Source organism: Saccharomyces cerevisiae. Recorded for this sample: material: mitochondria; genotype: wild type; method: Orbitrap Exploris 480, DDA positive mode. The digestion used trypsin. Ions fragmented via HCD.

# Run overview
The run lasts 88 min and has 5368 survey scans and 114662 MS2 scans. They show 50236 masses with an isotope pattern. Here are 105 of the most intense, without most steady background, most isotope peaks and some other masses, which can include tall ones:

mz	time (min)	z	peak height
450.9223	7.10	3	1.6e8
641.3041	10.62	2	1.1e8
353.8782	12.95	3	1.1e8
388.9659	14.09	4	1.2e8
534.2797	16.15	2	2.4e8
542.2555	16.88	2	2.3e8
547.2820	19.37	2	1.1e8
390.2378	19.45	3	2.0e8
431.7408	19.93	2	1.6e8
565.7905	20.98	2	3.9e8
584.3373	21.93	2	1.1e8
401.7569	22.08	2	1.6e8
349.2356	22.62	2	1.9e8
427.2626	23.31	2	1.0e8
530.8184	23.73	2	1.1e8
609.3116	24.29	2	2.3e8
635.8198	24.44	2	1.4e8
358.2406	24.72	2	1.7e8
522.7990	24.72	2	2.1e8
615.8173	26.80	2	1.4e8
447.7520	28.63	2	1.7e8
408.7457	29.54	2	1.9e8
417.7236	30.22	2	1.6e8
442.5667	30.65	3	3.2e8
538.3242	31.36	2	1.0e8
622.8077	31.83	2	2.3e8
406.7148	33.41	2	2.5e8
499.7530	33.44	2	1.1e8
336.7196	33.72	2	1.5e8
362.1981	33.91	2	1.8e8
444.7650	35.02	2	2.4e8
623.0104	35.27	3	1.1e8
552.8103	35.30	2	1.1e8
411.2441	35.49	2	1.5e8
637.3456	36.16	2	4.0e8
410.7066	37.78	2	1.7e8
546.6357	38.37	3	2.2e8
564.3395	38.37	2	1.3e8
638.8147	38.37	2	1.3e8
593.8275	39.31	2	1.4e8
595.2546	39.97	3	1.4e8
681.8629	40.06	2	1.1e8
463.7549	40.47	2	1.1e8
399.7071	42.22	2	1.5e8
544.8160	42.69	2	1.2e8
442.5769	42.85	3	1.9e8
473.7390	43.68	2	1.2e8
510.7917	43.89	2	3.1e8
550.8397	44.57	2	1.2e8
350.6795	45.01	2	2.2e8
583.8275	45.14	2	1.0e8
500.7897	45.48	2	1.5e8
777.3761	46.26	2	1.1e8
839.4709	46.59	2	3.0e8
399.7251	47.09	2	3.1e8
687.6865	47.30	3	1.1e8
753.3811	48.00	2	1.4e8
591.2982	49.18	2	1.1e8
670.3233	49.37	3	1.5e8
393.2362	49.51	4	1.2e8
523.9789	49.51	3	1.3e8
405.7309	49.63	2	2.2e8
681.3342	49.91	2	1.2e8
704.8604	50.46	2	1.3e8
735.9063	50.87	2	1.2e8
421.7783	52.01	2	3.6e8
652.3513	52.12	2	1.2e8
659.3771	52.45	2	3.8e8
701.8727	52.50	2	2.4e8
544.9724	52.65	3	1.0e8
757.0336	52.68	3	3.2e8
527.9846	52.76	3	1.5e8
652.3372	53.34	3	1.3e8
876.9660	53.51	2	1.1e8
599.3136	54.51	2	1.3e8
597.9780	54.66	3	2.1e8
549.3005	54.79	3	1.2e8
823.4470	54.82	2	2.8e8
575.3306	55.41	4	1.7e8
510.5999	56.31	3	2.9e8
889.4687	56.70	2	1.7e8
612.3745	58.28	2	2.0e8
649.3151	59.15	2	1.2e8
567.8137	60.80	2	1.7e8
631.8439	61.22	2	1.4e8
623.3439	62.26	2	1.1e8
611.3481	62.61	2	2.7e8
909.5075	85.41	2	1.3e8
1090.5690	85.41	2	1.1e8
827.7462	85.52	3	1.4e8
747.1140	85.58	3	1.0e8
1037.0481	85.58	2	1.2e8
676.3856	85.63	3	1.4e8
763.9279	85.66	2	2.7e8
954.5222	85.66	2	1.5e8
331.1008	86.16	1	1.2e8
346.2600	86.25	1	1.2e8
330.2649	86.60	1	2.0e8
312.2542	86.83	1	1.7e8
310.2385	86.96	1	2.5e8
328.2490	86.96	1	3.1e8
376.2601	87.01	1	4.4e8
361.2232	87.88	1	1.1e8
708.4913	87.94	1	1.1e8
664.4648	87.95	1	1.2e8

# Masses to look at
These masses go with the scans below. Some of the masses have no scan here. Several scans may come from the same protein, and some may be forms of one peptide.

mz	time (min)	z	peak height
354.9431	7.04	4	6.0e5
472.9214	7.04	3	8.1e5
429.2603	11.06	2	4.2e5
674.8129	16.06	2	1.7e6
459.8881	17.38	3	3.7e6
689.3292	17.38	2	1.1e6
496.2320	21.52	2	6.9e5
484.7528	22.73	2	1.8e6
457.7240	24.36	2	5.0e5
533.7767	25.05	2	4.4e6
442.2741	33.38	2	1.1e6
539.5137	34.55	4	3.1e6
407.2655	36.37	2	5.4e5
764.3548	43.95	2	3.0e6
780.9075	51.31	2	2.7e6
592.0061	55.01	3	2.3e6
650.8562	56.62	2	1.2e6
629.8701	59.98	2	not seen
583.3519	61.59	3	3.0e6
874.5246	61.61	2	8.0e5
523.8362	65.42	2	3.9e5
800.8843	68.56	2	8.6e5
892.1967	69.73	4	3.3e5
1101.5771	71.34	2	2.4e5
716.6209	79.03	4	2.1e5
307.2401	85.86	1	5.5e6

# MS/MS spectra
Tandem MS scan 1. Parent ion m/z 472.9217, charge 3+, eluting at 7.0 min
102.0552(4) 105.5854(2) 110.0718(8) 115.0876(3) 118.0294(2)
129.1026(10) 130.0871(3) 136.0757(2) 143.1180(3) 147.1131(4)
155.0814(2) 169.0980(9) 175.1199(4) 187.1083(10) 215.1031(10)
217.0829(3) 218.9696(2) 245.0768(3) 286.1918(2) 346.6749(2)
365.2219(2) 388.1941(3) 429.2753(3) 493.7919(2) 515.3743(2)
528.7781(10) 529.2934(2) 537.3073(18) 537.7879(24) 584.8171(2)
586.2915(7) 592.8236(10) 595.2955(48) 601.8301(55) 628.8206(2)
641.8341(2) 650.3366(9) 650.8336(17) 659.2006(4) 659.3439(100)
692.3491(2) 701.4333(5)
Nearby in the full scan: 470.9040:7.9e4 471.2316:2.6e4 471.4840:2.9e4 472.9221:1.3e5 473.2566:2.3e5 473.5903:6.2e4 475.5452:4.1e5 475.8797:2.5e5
Assignment: VDESERGEVLRK, 99%
From: Mitochondrial inner membrane i-AAA protease supercomplex subunit MGR3 (MGR3, Q04472)
Fragment matches:
- 102.0552: Imm-E
- 129.1026: y1-H2O
- 130.0871: y1-NH3
- 147.1131: y1
- 187.1083: a2
- 215.1031: b2
- 217.0829: int(ES)
- 245.0768: int(DE)
- 286.1918: y2-NH3
- 429.2753: y7 2+
- 493.7919: y8 2+
- 537.3073: y9 2+
- 592.8236: y10-H2O 2+
- 601.8301: y10 2+
- 650.3366: y11-H2O 2+
- 650.8336: y11-NH3 2+
- 659.3439: y11 2+
- 701.4333: y6

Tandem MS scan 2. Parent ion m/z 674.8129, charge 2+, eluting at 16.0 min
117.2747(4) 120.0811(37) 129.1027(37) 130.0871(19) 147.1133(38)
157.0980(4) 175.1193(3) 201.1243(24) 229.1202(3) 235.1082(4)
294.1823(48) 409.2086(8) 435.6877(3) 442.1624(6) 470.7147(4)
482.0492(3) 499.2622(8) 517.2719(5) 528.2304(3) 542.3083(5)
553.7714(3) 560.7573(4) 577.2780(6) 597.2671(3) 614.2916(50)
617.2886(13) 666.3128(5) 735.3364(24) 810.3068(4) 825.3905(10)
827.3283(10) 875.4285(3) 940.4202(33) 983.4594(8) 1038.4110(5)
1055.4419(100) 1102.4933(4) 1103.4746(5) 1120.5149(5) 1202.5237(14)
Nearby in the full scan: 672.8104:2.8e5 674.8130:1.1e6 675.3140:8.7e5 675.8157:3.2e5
Assignment: DINRDPNDDFK, 99%
From: Mitochondrial inner membrane i-AAA protease supercomplex subunit MGR3 (MGR3, Q04472)
Fragment matches:
- 120.0811: Imm-F
- 129.1027: y1-H2O
- 130.0871: y1-NH3
- 147.1133: y1
- 201.1243: a2
- 229.1202: b2
- 294.1823: y2
- 409.2086: y3
- 442.1624: int(DPND)
- 470.7147: b8 2+
- 499.2622: b4
- 528.2304: b9 2+
- 560.7573: y9 2+
- 597.2671: b5-NH3
- 614.2916: b5
- 617.2886: y10 2+
- 666.3128: precursor-NH3 2+
- 735.3364: y6
- 825.3905: b7
- 940.4202: b8
- 1038.4110: b9-NH3
- 1055.4419: b9
- 1102.4933: y9-H2O
- 1103.4746: y9-NH3
- 1120.5149: y9
- 1202.5237: b10

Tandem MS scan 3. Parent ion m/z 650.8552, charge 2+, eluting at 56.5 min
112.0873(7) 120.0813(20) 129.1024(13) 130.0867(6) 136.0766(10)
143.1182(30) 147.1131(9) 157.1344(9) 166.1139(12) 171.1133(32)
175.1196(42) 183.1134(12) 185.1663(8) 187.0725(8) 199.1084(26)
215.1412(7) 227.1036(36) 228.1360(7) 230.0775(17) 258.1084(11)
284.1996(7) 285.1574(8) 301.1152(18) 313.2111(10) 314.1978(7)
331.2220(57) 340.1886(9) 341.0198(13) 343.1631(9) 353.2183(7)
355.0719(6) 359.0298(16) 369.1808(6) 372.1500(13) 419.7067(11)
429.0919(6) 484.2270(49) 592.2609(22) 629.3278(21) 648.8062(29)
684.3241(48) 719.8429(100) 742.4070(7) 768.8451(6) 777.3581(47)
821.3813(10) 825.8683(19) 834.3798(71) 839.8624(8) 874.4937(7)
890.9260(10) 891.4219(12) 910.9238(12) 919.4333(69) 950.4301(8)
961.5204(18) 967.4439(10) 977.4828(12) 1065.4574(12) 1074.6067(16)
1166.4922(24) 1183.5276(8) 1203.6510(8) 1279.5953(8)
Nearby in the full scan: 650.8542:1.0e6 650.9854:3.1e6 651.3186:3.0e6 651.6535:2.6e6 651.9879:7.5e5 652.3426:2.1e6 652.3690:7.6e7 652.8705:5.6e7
Assignment: PELSSLDEVLAK, 80% / another sequence or form, 20%
From: UPF0495 protein YPR010C-A (YPR010C-A, A5Z2X5), if the peptide is right
Fragment matches:
- 129.1024: y1-H2O
- 130.0867: y1-NH3
- 147.1131: y1
- 199.1084: a2
- 227.1036: b2
- 340.1886: b3
- 874.4937: y8
- 961.5204: y9
- 1074.6067: y10
- 1203.6510: y11

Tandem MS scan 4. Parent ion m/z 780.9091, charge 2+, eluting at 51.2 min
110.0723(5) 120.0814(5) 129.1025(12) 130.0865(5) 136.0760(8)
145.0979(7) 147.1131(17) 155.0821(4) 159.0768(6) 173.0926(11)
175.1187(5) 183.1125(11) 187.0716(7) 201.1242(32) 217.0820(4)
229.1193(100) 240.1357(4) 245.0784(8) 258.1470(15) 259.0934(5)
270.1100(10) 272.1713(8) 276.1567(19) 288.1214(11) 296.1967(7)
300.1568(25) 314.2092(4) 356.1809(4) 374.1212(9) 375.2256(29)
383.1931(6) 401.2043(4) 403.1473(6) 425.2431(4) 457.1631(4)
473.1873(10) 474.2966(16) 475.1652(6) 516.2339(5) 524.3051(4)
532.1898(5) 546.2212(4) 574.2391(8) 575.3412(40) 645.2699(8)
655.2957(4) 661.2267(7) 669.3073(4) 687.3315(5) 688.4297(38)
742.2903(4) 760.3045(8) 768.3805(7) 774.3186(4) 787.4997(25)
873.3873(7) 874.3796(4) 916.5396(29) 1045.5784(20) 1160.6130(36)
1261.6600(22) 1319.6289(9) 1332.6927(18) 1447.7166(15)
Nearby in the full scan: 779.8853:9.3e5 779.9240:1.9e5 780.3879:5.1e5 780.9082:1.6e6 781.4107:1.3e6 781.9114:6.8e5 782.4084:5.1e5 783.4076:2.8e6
Assignment: IDATDEEVITVVEK, 99%
From: Iron-sulfur clusters transporter ATM1, mitochondrial (ATM1, P40416)
Fragment matches:
- 129.1025: y1-H2O
- 130.0865: y1-NH3
- 145.0979: int(AT-CO)
- 147.1131: y1
- 155.0821: int(AT-H2O)
- 159.0768: int(DA-CO)
- 173.0926: int(AT)
- 187.0716: int(DA)
- 201.1242: a2
- 217.0820: int(TD)
- 229.1193: b2
- 245.0784: int(DE)
- 258.1470: y2-H2O
- 259.0934: int(EE)
- 270.1100: int(DAT-H2O)
- 276.1567: y2
- 288.1214: int(DAT)
- 296.1967: int(VIT-H2O)
- 300.1568: b3
- 314.2092: int(VIT)
- 374.1212: int(DEE)
- 375.2256: y3
- 383.1931: b4-H2O
- 401.2043: b4
- 403.1473: int(DATD)
- 473.1873: int(DEEV)
- 474.2966: y4
- 516.2339: b5
- 575.3412: y5
- 645.2699: b6
- 688.4297: y6
- 774.3186: b7
- 787.4997: y7
- 873.3873: b8
- 916.5396: y8
- 1045.5784: y9
- 1160.6130: y10
- 1261.6600: y11
- 1332.6927: y12
- 1447.7166: y13

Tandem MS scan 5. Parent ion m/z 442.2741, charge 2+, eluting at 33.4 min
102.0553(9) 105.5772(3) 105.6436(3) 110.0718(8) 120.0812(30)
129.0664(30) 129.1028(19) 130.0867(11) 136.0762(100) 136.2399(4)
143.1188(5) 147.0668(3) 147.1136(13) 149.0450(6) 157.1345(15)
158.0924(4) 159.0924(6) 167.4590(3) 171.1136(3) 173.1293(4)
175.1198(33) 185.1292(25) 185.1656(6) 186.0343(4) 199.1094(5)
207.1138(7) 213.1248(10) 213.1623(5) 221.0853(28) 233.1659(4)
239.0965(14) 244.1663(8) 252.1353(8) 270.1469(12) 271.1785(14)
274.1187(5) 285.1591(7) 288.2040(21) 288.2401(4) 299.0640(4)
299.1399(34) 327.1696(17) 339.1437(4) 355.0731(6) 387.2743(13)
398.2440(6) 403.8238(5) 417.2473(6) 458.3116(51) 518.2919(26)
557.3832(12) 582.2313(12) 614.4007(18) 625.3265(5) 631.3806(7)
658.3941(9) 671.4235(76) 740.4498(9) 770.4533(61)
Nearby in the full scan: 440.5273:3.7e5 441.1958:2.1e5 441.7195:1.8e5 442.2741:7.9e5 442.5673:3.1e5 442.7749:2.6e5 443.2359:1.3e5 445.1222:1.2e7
Assignment: TPAKTPLR, 60% / another sequence or form, 40%
From: Nuclear division defective protein 1 (NDD1, Q08887), if the peptide is right
Fragment matches:
- 158.0924: y1-NH3
- 171.1136: a2
- 175.1198: y1
- 199.1094: b2
- 252.1353: b3-H2O
- 270.1469: b3
- 271.1785: y2-NH3
- 288.2040: y2
- 398.2440: b4
- 614.4007: y5

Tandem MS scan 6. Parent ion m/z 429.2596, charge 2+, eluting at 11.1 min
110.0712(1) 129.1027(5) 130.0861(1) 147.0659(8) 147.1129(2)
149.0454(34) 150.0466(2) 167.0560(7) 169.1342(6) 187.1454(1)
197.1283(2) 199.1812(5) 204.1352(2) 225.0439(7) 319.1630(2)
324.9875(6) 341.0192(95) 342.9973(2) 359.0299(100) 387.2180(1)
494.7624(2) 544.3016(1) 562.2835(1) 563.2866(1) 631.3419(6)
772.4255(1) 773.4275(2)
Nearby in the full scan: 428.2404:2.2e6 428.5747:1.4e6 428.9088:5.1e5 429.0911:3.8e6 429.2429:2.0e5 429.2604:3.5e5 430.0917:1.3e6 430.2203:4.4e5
Assignment: LISGPTAAK, 90%
From: MIOREX complex component 12 (MRX12, P47084)
Fragment matches:
- 129.1027: y1-H2O
- 130.0861: y1-NH3
- 147.1129: y1
- 199.1812: a2
- 544.3016: y6
- 631.3419: y7

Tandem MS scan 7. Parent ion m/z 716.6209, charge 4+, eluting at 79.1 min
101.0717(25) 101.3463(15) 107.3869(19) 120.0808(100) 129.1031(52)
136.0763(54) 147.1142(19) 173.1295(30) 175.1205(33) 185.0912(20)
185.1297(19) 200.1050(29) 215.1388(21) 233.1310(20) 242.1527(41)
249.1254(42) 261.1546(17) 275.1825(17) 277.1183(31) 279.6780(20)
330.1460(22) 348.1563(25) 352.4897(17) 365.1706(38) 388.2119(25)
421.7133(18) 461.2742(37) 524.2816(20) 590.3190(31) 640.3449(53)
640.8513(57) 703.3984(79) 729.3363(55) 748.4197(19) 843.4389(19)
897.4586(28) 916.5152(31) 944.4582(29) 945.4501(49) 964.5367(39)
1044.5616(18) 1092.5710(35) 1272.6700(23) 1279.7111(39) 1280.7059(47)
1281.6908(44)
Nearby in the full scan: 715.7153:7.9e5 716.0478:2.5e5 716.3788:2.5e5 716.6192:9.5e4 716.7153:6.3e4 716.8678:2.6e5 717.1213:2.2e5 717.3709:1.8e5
Assignment: HHLPEDITTIDPYSLSQNVIESLNK, 90%
From: MIOREX complex component 12 (MRX12, P47084)
Fragment matches:
- 101.0717: Imm-Q
- 129.1031: y1-H2O
- 136.0763: Imm-Y
- 147.1142: y1
- 261.1546: y2
- 330.1460: int(PYS-H2O)
- 348.1563: int(PYS)
- 365.1706: b6 2+
- 388.2119: b3
- 421.7133: b7 2+
- 461.2742: y4
- 590.3190: y5
- 703.3984: y6
- 729.3363: b6
- 916.5152: y8
- 1044.5616: y9

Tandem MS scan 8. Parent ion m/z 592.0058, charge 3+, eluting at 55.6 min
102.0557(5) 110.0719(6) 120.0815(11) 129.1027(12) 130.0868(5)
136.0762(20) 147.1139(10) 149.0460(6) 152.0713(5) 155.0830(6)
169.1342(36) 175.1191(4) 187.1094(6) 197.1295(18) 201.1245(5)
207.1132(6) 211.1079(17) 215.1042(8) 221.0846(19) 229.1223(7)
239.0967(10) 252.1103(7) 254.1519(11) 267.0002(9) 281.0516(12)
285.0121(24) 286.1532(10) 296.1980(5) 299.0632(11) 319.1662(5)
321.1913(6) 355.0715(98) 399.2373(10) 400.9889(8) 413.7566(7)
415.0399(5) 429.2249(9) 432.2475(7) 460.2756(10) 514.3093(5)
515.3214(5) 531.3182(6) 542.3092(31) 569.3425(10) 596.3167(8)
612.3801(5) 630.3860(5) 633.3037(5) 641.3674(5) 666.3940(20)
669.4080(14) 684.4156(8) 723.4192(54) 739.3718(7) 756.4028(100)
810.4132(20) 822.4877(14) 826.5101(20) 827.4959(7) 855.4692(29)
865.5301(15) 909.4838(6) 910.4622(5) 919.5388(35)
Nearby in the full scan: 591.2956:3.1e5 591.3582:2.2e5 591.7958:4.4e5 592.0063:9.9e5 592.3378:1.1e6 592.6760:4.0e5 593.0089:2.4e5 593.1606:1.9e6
Assignment: no reliable match

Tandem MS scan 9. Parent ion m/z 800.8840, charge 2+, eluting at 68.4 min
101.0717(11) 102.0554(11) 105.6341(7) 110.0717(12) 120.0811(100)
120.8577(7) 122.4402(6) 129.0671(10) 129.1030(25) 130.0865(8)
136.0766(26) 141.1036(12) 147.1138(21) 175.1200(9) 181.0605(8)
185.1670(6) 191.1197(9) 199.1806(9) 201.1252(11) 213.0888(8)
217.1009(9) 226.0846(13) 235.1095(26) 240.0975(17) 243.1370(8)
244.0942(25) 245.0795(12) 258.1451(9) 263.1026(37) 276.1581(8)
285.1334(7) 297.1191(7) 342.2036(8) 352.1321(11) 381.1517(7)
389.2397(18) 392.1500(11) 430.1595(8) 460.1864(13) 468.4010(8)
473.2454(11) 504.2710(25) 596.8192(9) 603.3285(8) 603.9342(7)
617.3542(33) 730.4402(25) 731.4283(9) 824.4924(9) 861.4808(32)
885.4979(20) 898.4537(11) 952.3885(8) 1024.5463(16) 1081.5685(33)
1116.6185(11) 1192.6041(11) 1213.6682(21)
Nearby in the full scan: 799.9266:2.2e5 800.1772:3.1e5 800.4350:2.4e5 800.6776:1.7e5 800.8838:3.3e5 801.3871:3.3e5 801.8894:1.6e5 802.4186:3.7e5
Assignment: FDEQGYMILDLEK, 99%
From: Mitochondrial inner membrane i-AAA protease supercomplex subunit MGR3 (MGR3, Q04472)
Fragment matches:
- 101.0717: Imm-Q
- 102.0554: Imm-E
- 120.0811: Imm-F
- 129.1030: y1-H2O
- 130.0865: y1-NH3
- 136.0766: Imm-Y
- 147.1138: y1
- 235.1095: a2
- 243.1370: int(LE)
- 245.0795: int(DE)
- 258.1451: y2-H2O
- 263.1026: b2
- 276.1581: y2
- 342.2036: int(ILD)
- 389.2397: y3
- 392.1500: b3
- 430.1595: int(DEQG)
- 473.2454: int(MILD)
- 504.2710: y4
- 617.3542: y5
- 730.4402: y6
- 861.4808: y7
- 1024.5463: y8
- 1081.5685: y9
- 1192.6041: y10-NH3

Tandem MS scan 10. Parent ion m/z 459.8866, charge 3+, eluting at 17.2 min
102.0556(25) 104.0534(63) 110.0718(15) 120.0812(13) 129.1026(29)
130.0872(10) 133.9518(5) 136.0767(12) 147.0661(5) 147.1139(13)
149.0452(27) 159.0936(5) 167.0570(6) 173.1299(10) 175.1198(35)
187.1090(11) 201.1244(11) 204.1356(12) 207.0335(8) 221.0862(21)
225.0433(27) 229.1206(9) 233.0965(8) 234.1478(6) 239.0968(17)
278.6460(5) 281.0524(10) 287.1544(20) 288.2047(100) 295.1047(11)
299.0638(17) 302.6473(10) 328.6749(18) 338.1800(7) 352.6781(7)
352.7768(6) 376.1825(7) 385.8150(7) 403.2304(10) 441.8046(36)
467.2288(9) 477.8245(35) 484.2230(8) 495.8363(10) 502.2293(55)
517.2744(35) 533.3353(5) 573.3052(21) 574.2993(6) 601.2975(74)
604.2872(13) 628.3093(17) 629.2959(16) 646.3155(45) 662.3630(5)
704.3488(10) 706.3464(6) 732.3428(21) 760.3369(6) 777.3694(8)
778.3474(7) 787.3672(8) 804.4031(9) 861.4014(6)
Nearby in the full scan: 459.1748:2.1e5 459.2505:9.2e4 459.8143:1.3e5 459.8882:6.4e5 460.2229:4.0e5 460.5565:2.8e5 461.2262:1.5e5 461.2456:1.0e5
Assignment: TERDVMENDIR, 99%
From: Tyrosine--tRNA ligase, mitochondrial (MSY1, P48527)
Fragment matches:
- 102.0556: Imm-E
- 104.0534: Imm-M
- 175.1198: y1
- 201.1244: int(DI-CO)
- 229.1206: int(DI)
- 288.2047: y2
- 403.2304: y3
- 484.2230: b4-H2O
- 502.2293: b4
- 517.2744: y4
- 573.3052: a5
- 601.2975: b5
- 628.3093: y5-H2O
- 629.2959: y5-NH3
- 646.3155: y5
- 704.3488: a6
- 732.3428: b6
- 760.3369: y6-NH3
- 777.3694: y6

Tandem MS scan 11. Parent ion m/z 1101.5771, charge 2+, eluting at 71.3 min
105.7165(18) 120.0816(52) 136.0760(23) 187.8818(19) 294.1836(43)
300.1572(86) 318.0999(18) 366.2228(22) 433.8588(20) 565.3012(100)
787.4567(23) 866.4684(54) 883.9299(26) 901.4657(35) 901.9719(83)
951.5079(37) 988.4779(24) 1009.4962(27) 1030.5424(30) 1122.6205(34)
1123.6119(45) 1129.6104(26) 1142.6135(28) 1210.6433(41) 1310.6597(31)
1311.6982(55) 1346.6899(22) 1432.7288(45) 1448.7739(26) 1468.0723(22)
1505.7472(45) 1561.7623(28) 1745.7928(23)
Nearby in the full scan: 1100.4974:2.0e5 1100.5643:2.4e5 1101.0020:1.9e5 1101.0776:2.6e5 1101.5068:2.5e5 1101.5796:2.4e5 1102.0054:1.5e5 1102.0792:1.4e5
Assignment: LLGPLFESSEVNEQGSLLNR, 90%
From: MIOREX complex component 5 (MRX5, P47007)
Fragment matches:
- 120.0816: Imm-F
- 565.3012: y10 2+
- 787.4567: y7
- 988.4779: y18 2+
- 1030.5424: y9
- 1129.6104: y10
- 1432.7288: y13
- 1561.7623: y14

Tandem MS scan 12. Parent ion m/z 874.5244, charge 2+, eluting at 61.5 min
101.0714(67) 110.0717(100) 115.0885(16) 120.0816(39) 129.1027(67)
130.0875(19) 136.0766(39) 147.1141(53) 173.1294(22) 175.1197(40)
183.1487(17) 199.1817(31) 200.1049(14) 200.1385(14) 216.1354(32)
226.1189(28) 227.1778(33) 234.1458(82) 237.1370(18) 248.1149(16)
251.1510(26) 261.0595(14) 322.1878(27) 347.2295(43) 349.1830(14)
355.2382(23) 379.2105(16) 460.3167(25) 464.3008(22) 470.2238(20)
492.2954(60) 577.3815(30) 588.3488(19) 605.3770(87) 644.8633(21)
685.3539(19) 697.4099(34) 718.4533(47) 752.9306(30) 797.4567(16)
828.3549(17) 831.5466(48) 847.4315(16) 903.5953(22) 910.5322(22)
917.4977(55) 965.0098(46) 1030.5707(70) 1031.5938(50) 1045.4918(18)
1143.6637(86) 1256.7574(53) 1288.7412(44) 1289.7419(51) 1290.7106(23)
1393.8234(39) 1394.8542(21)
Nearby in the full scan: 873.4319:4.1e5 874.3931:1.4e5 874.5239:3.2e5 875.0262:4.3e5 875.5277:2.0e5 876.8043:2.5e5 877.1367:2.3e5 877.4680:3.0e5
Assignment: LLQHLLLAQEEILSK, 99%
From: Mitochondrial inner membrane i-AAA protease supercomplex subunit MGR3 (MGR3, Q04472)
Fragment matches:
- 101.0714: Imm-Q
- 110.0717: Imm-H
- 129.1027: y1-H2O
- 130.0875: y1-NH3
- 147.1141: y1
- 199.1817: a2
- 200.1049: int(AQ)
- 216.1354: y2-H2O
- 227.1778: b2
- 234.1458: y2
- 251.1510: int(HL)
- 347.2295: y3
- 355.2382: b3
- 379.2105: int(LQH)
- 460.3167: y4
- 464.3008: a4
- 492.2954: b4
- 577.3815: a5
- 588.3488: b5-NH3
- 605.3770: b5
- 644.8633: b11 2+
- 697.4099: y12 2+
- 718.4533: b6
- 752.9306: y13-NH3 2+
- 831.5466: b7
- 917.4977: y8
- 1030.5707: y9
- 1143.6637: y10
- 1256.7574: y11
- 1288.7412: b11
- 1289.7419: b11 13C
- 1393.8234: y12

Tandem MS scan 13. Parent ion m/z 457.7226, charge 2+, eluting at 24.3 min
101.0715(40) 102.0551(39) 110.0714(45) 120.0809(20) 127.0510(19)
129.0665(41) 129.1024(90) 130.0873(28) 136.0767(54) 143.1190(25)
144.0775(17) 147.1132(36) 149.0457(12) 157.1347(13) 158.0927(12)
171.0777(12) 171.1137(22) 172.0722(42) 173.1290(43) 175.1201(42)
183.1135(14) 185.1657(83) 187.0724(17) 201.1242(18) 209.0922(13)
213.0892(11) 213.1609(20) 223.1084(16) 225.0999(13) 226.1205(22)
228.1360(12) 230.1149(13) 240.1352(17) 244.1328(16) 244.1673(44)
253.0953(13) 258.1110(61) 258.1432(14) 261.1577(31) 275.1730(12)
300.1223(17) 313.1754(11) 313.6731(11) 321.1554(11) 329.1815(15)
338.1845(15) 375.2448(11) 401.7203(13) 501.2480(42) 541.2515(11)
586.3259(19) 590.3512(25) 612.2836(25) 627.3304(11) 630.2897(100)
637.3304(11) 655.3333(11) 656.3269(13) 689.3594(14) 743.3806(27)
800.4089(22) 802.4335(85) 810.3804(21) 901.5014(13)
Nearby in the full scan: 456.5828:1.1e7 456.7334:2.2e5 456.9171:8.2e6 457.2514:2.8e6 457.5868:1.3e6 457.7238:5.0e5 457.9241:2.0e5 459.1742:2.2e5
Assignment: NGLEYYR, 99%
From: Tyrosine--tRNA ligase, mitochondrial (MSY1, P48527)
Fragment matches:
- 102.0551: Imm-E
- 136.0767: Imm-Y
- 144.0775: a2
- 158.0927: y1-NH3
- 172.0722: b2
- 175.1201: y1
- 321.1554: y2-NH3
- 338.1845: y2
- 501.2480: y3
- 612.2836: y4-H2O
- 630.2897: y4
- 743.3806: y5
- 800.4089: y6

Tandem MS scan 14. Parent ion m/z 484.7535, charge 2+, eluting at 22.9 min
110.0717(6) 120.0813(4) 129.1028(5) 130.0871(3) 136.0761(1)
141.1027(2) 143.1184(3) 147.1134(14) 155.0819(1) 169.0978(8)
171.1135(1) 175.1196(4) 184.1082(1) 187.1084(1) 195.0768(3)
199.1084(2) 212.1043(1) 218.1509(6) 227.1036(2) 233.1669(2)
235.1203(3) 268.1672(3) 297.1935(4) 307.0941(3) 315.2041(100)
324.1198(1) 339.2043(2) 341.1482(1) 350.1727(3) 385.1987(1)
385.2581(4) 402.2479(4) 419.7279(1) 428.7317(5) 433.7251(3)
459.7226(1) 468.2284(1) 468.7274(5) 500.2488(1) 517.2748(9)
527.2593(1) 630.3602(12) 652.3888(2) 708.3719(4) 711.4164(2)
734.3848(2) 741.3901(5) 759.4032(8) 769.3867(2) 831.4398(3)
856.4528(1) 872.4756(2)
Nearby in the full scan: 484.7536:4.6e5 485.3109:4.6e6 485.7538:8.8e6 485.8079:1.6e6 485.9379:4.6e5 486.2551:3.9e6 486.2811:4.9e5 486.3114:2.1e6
Assignment: HPSFDPIR, 90%
From: MIOREX complex component 12 (MRX12, P47084)
Fragment matches:
- 110.0717: Imm-H
- 120.0813: Imm-F
- 175.1196: y1
- 235.1203: b2
- 385.2581: y3
- 734.3848: y6
- 831.4398: y7

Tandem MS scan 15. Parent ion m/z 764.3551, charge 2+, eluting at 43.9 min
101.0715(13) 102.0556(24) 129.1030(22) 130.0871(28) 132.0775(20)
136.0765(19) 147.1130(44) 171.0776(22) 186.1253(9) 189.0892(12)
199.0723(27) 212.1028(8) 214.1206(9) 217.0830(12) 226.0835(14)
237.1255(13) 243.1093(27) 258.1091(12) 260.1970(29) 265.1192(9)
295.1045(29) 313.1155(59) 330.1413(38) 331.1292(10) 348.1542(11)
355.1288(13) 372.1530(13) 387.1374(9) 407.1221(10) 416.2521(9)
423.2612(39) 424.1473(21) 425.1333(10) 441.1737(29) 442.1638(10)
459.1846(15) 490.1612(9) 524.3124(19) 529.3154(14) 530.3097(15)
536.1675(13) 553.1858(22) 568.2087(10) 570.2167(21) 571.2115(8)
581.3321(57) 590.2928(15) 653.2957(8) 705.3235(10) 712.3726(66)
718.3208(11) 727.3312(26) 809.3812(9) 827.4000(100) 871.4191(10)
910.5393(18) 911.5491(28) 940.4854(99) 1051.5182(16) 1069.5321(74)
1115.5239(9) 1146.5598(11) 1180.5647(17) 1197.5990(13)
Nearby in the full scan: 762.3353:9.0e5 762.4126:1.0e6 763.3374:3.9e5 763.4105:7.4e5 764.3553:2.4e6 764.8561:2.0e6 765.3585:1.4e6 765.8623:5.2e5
Assignment: ESNQELDMGTYIK, 99%
From: Mitochondrial inner membrane i-AAA protease supercomplex subunit MGR3 (MGR3, Q04472)
Fragment matches:
- 101.0715: Imm-Q
- 102.0556: a1
- 129.1030: y1-H2O
- 130.0871: y1-NH3
- 136.0765: Imm-Y
- 147.1130: y1
- 189.0892: a2
- 199.0723: b2-H2O
- 217.0830: b2
- 237.1255: int(TY-CO)
- 243.1093: int(NQ)
- 258.1091: int(QE)
- 260.1970: y2
- 265.1192: int(TY)
- 313.1155: b3-H2O
- 330.1413: int(SNQ)
- 331.1292: b3
- 372.1530: int(NQE)
- 423.2612: y3
- 441.1737: b4-H2O
- 442.1638: b4-NH3
- 459.1846: b4
- 524.3124: y4
- 570.2167: b5-H2O
- 581.3321: y5
- 590.2928: y10-H2O 2+
- 712.3726: y6
- 809.3812: y7-H2O
- 827.4000: y7
- 940.4854: y8
- 1051.5182: y9-H2O
- 1069.5321: y9
- 1180.5647: y10-NH3
- 1197.5990: y10

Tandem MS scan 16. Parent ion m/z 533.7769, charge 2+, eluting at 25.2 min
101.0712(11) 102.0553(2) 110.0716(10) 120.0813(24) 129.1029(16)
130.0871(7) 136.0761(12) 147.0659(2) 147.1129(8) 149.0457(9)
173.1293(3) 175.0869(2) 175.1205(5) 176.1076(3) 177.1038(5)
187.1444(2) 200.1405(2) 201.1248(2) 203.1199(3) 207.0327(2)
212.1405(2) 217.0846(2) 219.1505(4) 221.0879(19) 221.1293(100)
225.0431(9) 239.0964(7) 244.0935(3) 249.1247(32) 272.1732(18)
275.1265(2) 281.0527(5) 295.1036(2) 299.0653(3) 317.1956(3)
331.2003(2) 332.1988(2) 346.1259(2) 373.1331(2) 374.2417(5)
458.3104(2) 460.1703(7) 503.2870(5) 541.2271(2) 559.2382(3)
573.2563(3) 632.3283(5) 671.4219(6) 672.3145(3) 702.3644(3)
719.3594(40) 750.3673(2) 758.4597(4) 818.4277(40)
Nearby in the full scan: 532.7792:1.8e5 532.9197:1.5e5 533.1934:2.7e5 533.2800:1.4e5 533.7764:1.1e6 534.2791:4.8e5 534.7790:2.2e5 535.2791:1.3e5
Assignment: TFVSEENIK, 99%
From: Mitochondrial inner membrane i-AAA protease supercomplex subunit MGR3 (MGR3, Q04472)
Fragment matches:
- 102.0553: Imm-E
- 120.0813: Imm-F
- 129.1029: y1-H2O
- 130.0871: y1-NH3
- 147.1129: y1
- 217.0846: int(SE)
- 221.1293: a2
- 244.0935: int(EN)
- 249.1247: b2
- 346.1259: int(SEE)
- 374.2417: y3
- 460.1703: int(SEEN)
- 503.2870: y4
- 632.3283: y5
- 719.3594: y6
- 818.4277: y7

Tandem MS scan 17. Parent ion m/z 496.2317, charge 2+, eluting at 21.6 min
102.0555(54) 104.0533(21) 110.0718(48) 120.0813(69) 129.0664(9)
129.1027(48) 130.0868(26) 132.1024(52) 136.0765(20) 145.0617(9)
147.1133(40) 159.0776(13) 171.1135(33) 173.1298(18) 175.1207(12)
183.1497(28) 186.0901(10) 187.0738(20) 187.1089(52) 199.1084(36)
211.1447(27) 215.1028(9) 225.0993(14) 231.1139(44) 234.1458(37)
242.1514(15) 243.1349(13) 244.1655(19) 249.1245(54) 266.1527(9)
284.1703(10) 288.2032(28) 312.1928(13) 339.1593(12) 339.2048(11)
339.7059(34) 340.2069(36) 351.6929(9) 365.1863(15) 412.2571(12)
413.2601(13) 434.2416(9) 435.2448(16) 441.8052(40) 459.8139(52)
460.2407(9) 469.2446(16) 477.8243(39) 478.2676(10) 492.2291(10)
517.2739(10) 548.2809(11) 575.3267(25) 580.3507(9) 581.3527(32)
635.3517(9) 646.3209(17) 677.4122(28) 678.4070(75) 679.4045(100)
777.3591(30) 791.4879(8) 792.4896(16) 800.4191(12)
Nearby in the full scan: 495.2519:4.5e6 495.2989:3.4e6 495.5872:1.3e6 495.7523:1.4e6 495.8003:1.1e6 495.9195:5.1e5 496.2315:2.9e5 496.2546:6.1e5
Compared with scan 10, the neutral mass is about 386.19 Da lighter. Shared peaks include scan 10's y1, y2, y4, y5 and y6. Moved by the same mass: that scan's b5 to 215.1028 (b2 here).
Assignment: DVMENDIR, 90%
From: Tyrosine--tRNA ligase, mitochondrial (MSY1, P48527)
Fragment matches:
- 102.0555: Imm-E
- 104.0533: Imm-M
- 175.1207: y1
- 187.1089: a2
- 215.1028: b2
- 288.2032: y2
- 517.2739: y4
- 646.3209: y5
- 777.3591: y6

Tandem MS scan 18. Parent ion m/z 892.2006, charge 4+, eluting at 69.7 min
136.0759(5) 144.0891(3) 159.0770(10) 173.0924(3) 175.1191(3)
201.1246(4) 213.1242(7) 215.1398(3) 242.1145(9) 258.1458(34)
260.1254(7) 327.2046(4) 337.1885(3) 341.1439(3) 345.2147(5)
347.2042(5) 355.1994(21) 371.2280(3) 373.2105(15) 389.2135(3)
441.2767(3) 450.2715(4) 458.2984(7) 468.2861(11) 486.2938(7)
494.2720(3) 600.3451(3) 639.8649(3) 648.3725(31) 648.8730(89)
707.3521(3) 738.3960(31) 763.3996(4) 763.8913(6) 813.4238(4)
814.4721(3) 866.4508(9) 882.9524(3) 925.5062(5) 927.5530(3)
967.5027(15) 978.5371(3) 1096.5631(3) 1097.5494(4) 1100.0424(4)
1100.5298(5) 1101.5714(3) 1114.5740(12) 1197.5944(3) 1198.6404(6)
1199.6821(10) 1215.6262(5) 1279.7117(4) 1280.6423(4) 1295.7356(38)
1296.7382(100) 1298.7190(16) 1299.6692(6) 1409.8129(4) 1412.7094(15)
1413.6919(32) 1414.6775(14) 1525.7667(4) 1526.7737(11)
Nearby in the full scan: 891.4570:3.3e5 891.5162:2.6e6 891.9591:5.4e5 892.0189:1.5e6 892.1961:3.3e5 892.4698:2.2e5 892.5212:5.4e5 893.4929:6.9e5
Assignment: unknown

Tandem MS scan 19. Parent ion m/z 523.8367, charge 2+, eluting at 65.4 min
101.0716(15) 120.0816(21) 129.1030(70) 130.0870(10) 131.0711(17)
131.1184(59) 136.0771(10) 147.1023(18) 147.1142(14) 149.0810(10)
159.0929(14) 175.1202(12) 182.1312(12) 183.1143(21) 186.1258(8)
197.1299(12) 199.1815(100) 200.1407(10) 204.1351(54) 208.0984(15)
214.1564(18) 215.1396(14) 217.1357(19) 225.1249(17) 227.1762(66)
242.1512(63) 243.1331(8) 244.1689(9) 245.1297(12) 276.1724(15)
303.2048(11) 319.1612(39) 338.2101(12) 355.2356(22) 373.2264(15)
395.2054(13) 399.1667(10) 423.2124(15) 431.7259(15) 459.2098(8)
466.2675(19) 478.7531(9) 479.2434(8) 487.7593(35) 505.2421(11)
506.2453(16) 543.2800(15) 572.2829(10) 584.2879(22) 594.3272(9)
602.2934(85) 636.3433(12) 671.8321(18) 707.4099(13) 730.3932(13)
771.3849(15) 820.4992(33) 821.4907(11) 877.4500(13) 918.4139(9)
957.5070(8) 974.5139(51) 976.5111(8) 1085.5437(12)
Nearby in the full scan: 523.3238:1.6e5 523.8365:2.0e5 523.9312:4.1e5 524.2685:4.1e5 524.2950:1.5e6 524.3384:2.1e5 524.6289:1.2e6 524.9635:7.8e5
Assignment: LLLLQYVGK, 99%
From: MIOREX complex component 5 (MRX5, P47007)
Fragment matches:
- 101.0716: Imm-Q
- 129.1030: y1-H2O
- 130.0870: y1-NH3
- 136.0771: Imm-Y
- 147.1142: y1
- 186.1258: y2-H2O
- 199.1815: a2
- 204.1351: y2
- 225.1249: y4-NH3 2+
- 227.1762: b2
- 303.2048: y3
- 355.2356: int(LLQ)
- 466.2675: y4
- 594.3272: y5
- 707.4099: y6
- 820.4992: y7

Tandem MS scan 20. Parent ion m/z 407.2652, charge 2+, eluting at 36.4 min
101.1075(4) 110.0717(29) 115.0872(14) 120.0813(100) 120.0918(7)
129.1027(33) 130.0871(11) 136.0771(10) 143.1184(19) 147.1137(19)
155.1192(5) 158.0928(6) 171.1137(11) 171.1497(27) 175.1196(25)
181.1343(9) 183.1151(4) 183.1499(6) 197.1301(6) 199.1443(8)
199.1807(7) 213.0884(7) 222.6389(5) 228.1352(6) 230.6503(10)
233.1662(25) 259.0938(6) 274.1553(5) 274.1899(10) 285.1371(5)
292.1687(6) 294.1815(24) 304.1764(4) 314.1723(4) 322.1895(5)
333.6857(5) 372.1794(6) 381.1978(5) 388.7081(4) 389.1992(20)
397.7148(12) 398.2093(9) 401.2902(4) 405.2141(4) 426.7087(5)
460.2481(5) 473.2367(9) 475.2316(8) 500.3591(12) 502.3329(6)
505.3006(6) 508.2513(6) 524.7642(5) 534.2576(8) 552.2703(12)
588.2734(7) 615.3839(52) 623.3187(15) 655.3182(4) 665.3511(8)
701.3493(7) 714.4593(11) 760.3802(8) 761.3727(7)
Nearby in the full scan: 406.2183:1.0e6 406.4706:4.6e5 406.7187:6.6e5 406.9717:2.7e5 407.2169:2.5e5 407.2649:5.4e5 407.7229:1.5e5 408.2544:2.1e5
Assignment: VVDVILR, 99%
From: Protein PET111, mitochondrial (PET111, P08468)
Fragment matches:
- 158.0928: y1-NH3
- 171.1497: a2
- 175.1196: y1
- 181.1343: b2-H2O
- 199.1443: b2
- 314.1723: b3
- 401.2902: y3
- 500.3591: y4
- 615.3839: y5
- 714.4593: y6

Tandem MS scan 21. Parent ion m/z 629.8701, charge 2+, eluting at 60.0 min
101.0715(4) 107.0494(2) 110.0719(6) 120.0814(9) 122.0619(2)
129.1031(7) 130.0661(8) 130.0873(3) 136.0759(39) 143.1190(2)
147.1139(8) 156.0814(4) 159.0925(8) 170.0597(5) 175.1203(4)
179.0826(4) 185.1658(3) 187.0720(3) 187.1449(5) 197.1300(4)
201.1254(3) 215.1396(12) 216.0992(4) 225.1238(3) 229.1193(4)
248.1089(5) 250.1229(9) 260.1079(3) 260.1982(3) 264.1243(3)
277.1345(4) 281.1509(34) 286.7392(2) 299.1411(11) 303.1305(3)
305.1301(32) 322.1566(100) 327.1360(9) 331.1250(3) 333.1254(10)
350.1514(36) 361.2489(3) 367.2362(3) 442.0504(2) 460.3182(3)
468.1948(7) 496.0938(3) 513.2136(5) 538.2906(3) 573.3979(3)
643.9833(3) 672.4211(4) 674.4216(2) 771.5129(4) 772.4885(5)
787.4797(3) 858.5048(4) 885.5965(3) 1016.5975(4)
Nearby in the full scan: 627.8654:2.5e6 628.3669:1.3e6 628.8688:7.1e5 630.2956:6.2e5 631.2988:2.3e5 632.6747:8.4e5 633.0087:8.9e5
Assignment: EITNDLLVTLK, 90%
From: Protein PET111, mitochondrial (PET111, P08468)
Fragment matches:
- 129.1031: y1-H2O
- 130.0873: y1-NH3
- 147.1139: y1
- 215.1396: a2
- 225.1238: b2-H2O
- 260.1982: y2
- 361.2489: y3
- 460.3182: y4
- 573.3979: y5
- 1016.5975: y9

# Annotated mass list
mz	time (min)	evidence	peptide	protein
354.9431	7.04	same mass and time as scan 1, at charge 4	VDESERGEVLRK	MGR3
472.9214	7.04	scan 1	VDESERGEVLRK	MGR3
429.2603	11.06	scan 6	LISGPTAAK	MRX12
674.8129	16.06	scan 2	DINRDPNDDFK	MGR3
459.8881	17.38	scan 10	TERDVMENDIR	MSY1
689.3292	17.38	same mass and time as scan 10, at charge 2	TERDVMENDIR	MSY1
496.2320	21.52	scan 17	DVMENDIR	MSY1
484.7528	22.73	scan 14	HPSFDPIR	MRX12
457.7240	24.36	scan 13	NGLEYYR	MSY1
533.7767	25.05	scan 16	TFVSEENIK	MGR3
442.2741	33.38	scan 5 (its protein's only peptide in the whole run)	TPAKTPLR (uncertain)	NDD1, if the peptide is right (rests on one peptide)
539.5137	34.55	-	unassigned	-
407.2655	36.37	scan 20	VVDVILR	PET111
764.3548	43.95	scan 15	ESNQELDMGTYIK	MGR3
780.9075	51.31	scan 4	IDATDEEVITVVEK	ATM1
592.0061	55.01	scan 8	unassigned	-
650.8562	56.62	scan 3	PELSSLDEVLAK (uncertain)	YPR010C-A, if the peptide is right
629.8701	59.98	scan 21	EITNDLLVTLK	PET111
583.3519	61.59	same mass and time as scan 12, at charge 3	LLQHLLLAQEEILSK	MGR3
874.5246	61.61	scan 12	LLQHLLLAQEEILSK	MGR3
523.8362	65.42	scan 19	LLLLQYVGK	MRX5
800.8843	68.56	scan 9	FDEQGYMILDLEK	MGR3
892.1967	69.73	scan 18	unassigned	-
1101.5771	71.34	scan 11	LLGPLFESSEVNEQGSLLNR	MRX5
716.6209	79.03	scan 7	HHLPEDITTIDPYSLSQNVIESLNK	MRX12
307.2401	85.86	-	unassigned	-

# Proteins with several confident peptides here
- Scans 1, 2, 9, 12, 15 and 16: 6 peptides of Mitochondrial inner membrane i-AAA protease supercomplex subunit MGR3 (MGR3, Q04472). These scans cover residues 194-205, 227-241, 261-293 and 378-390 of its 501 residues.
- Scans 6, 7 and 14: 3 peptides of MIOREX complex component 12 (MRX12, P47084). These scans cover residues 35-67 and 478-486 of its 519 residues.
- Scans 10, 13 and 17: 3 peptides of Tyrosine--tRNA ligase, mitochondrial (MSY1, P48527). These scans cover residues 139-149 and 166-172 of its 492 residues.
- Scans 11 and 19: 2 peptides of MIOREX complex component 5 (MRX5, P47007). These scans cover residues 34-53 and 128-136 of its 382 residues.
- Scans 20 and 21: 2 peptides of Protein PET111, mitochondrial (PET111, P08468). These scans cover residues 466-476 and 573-579 of its 800 residues.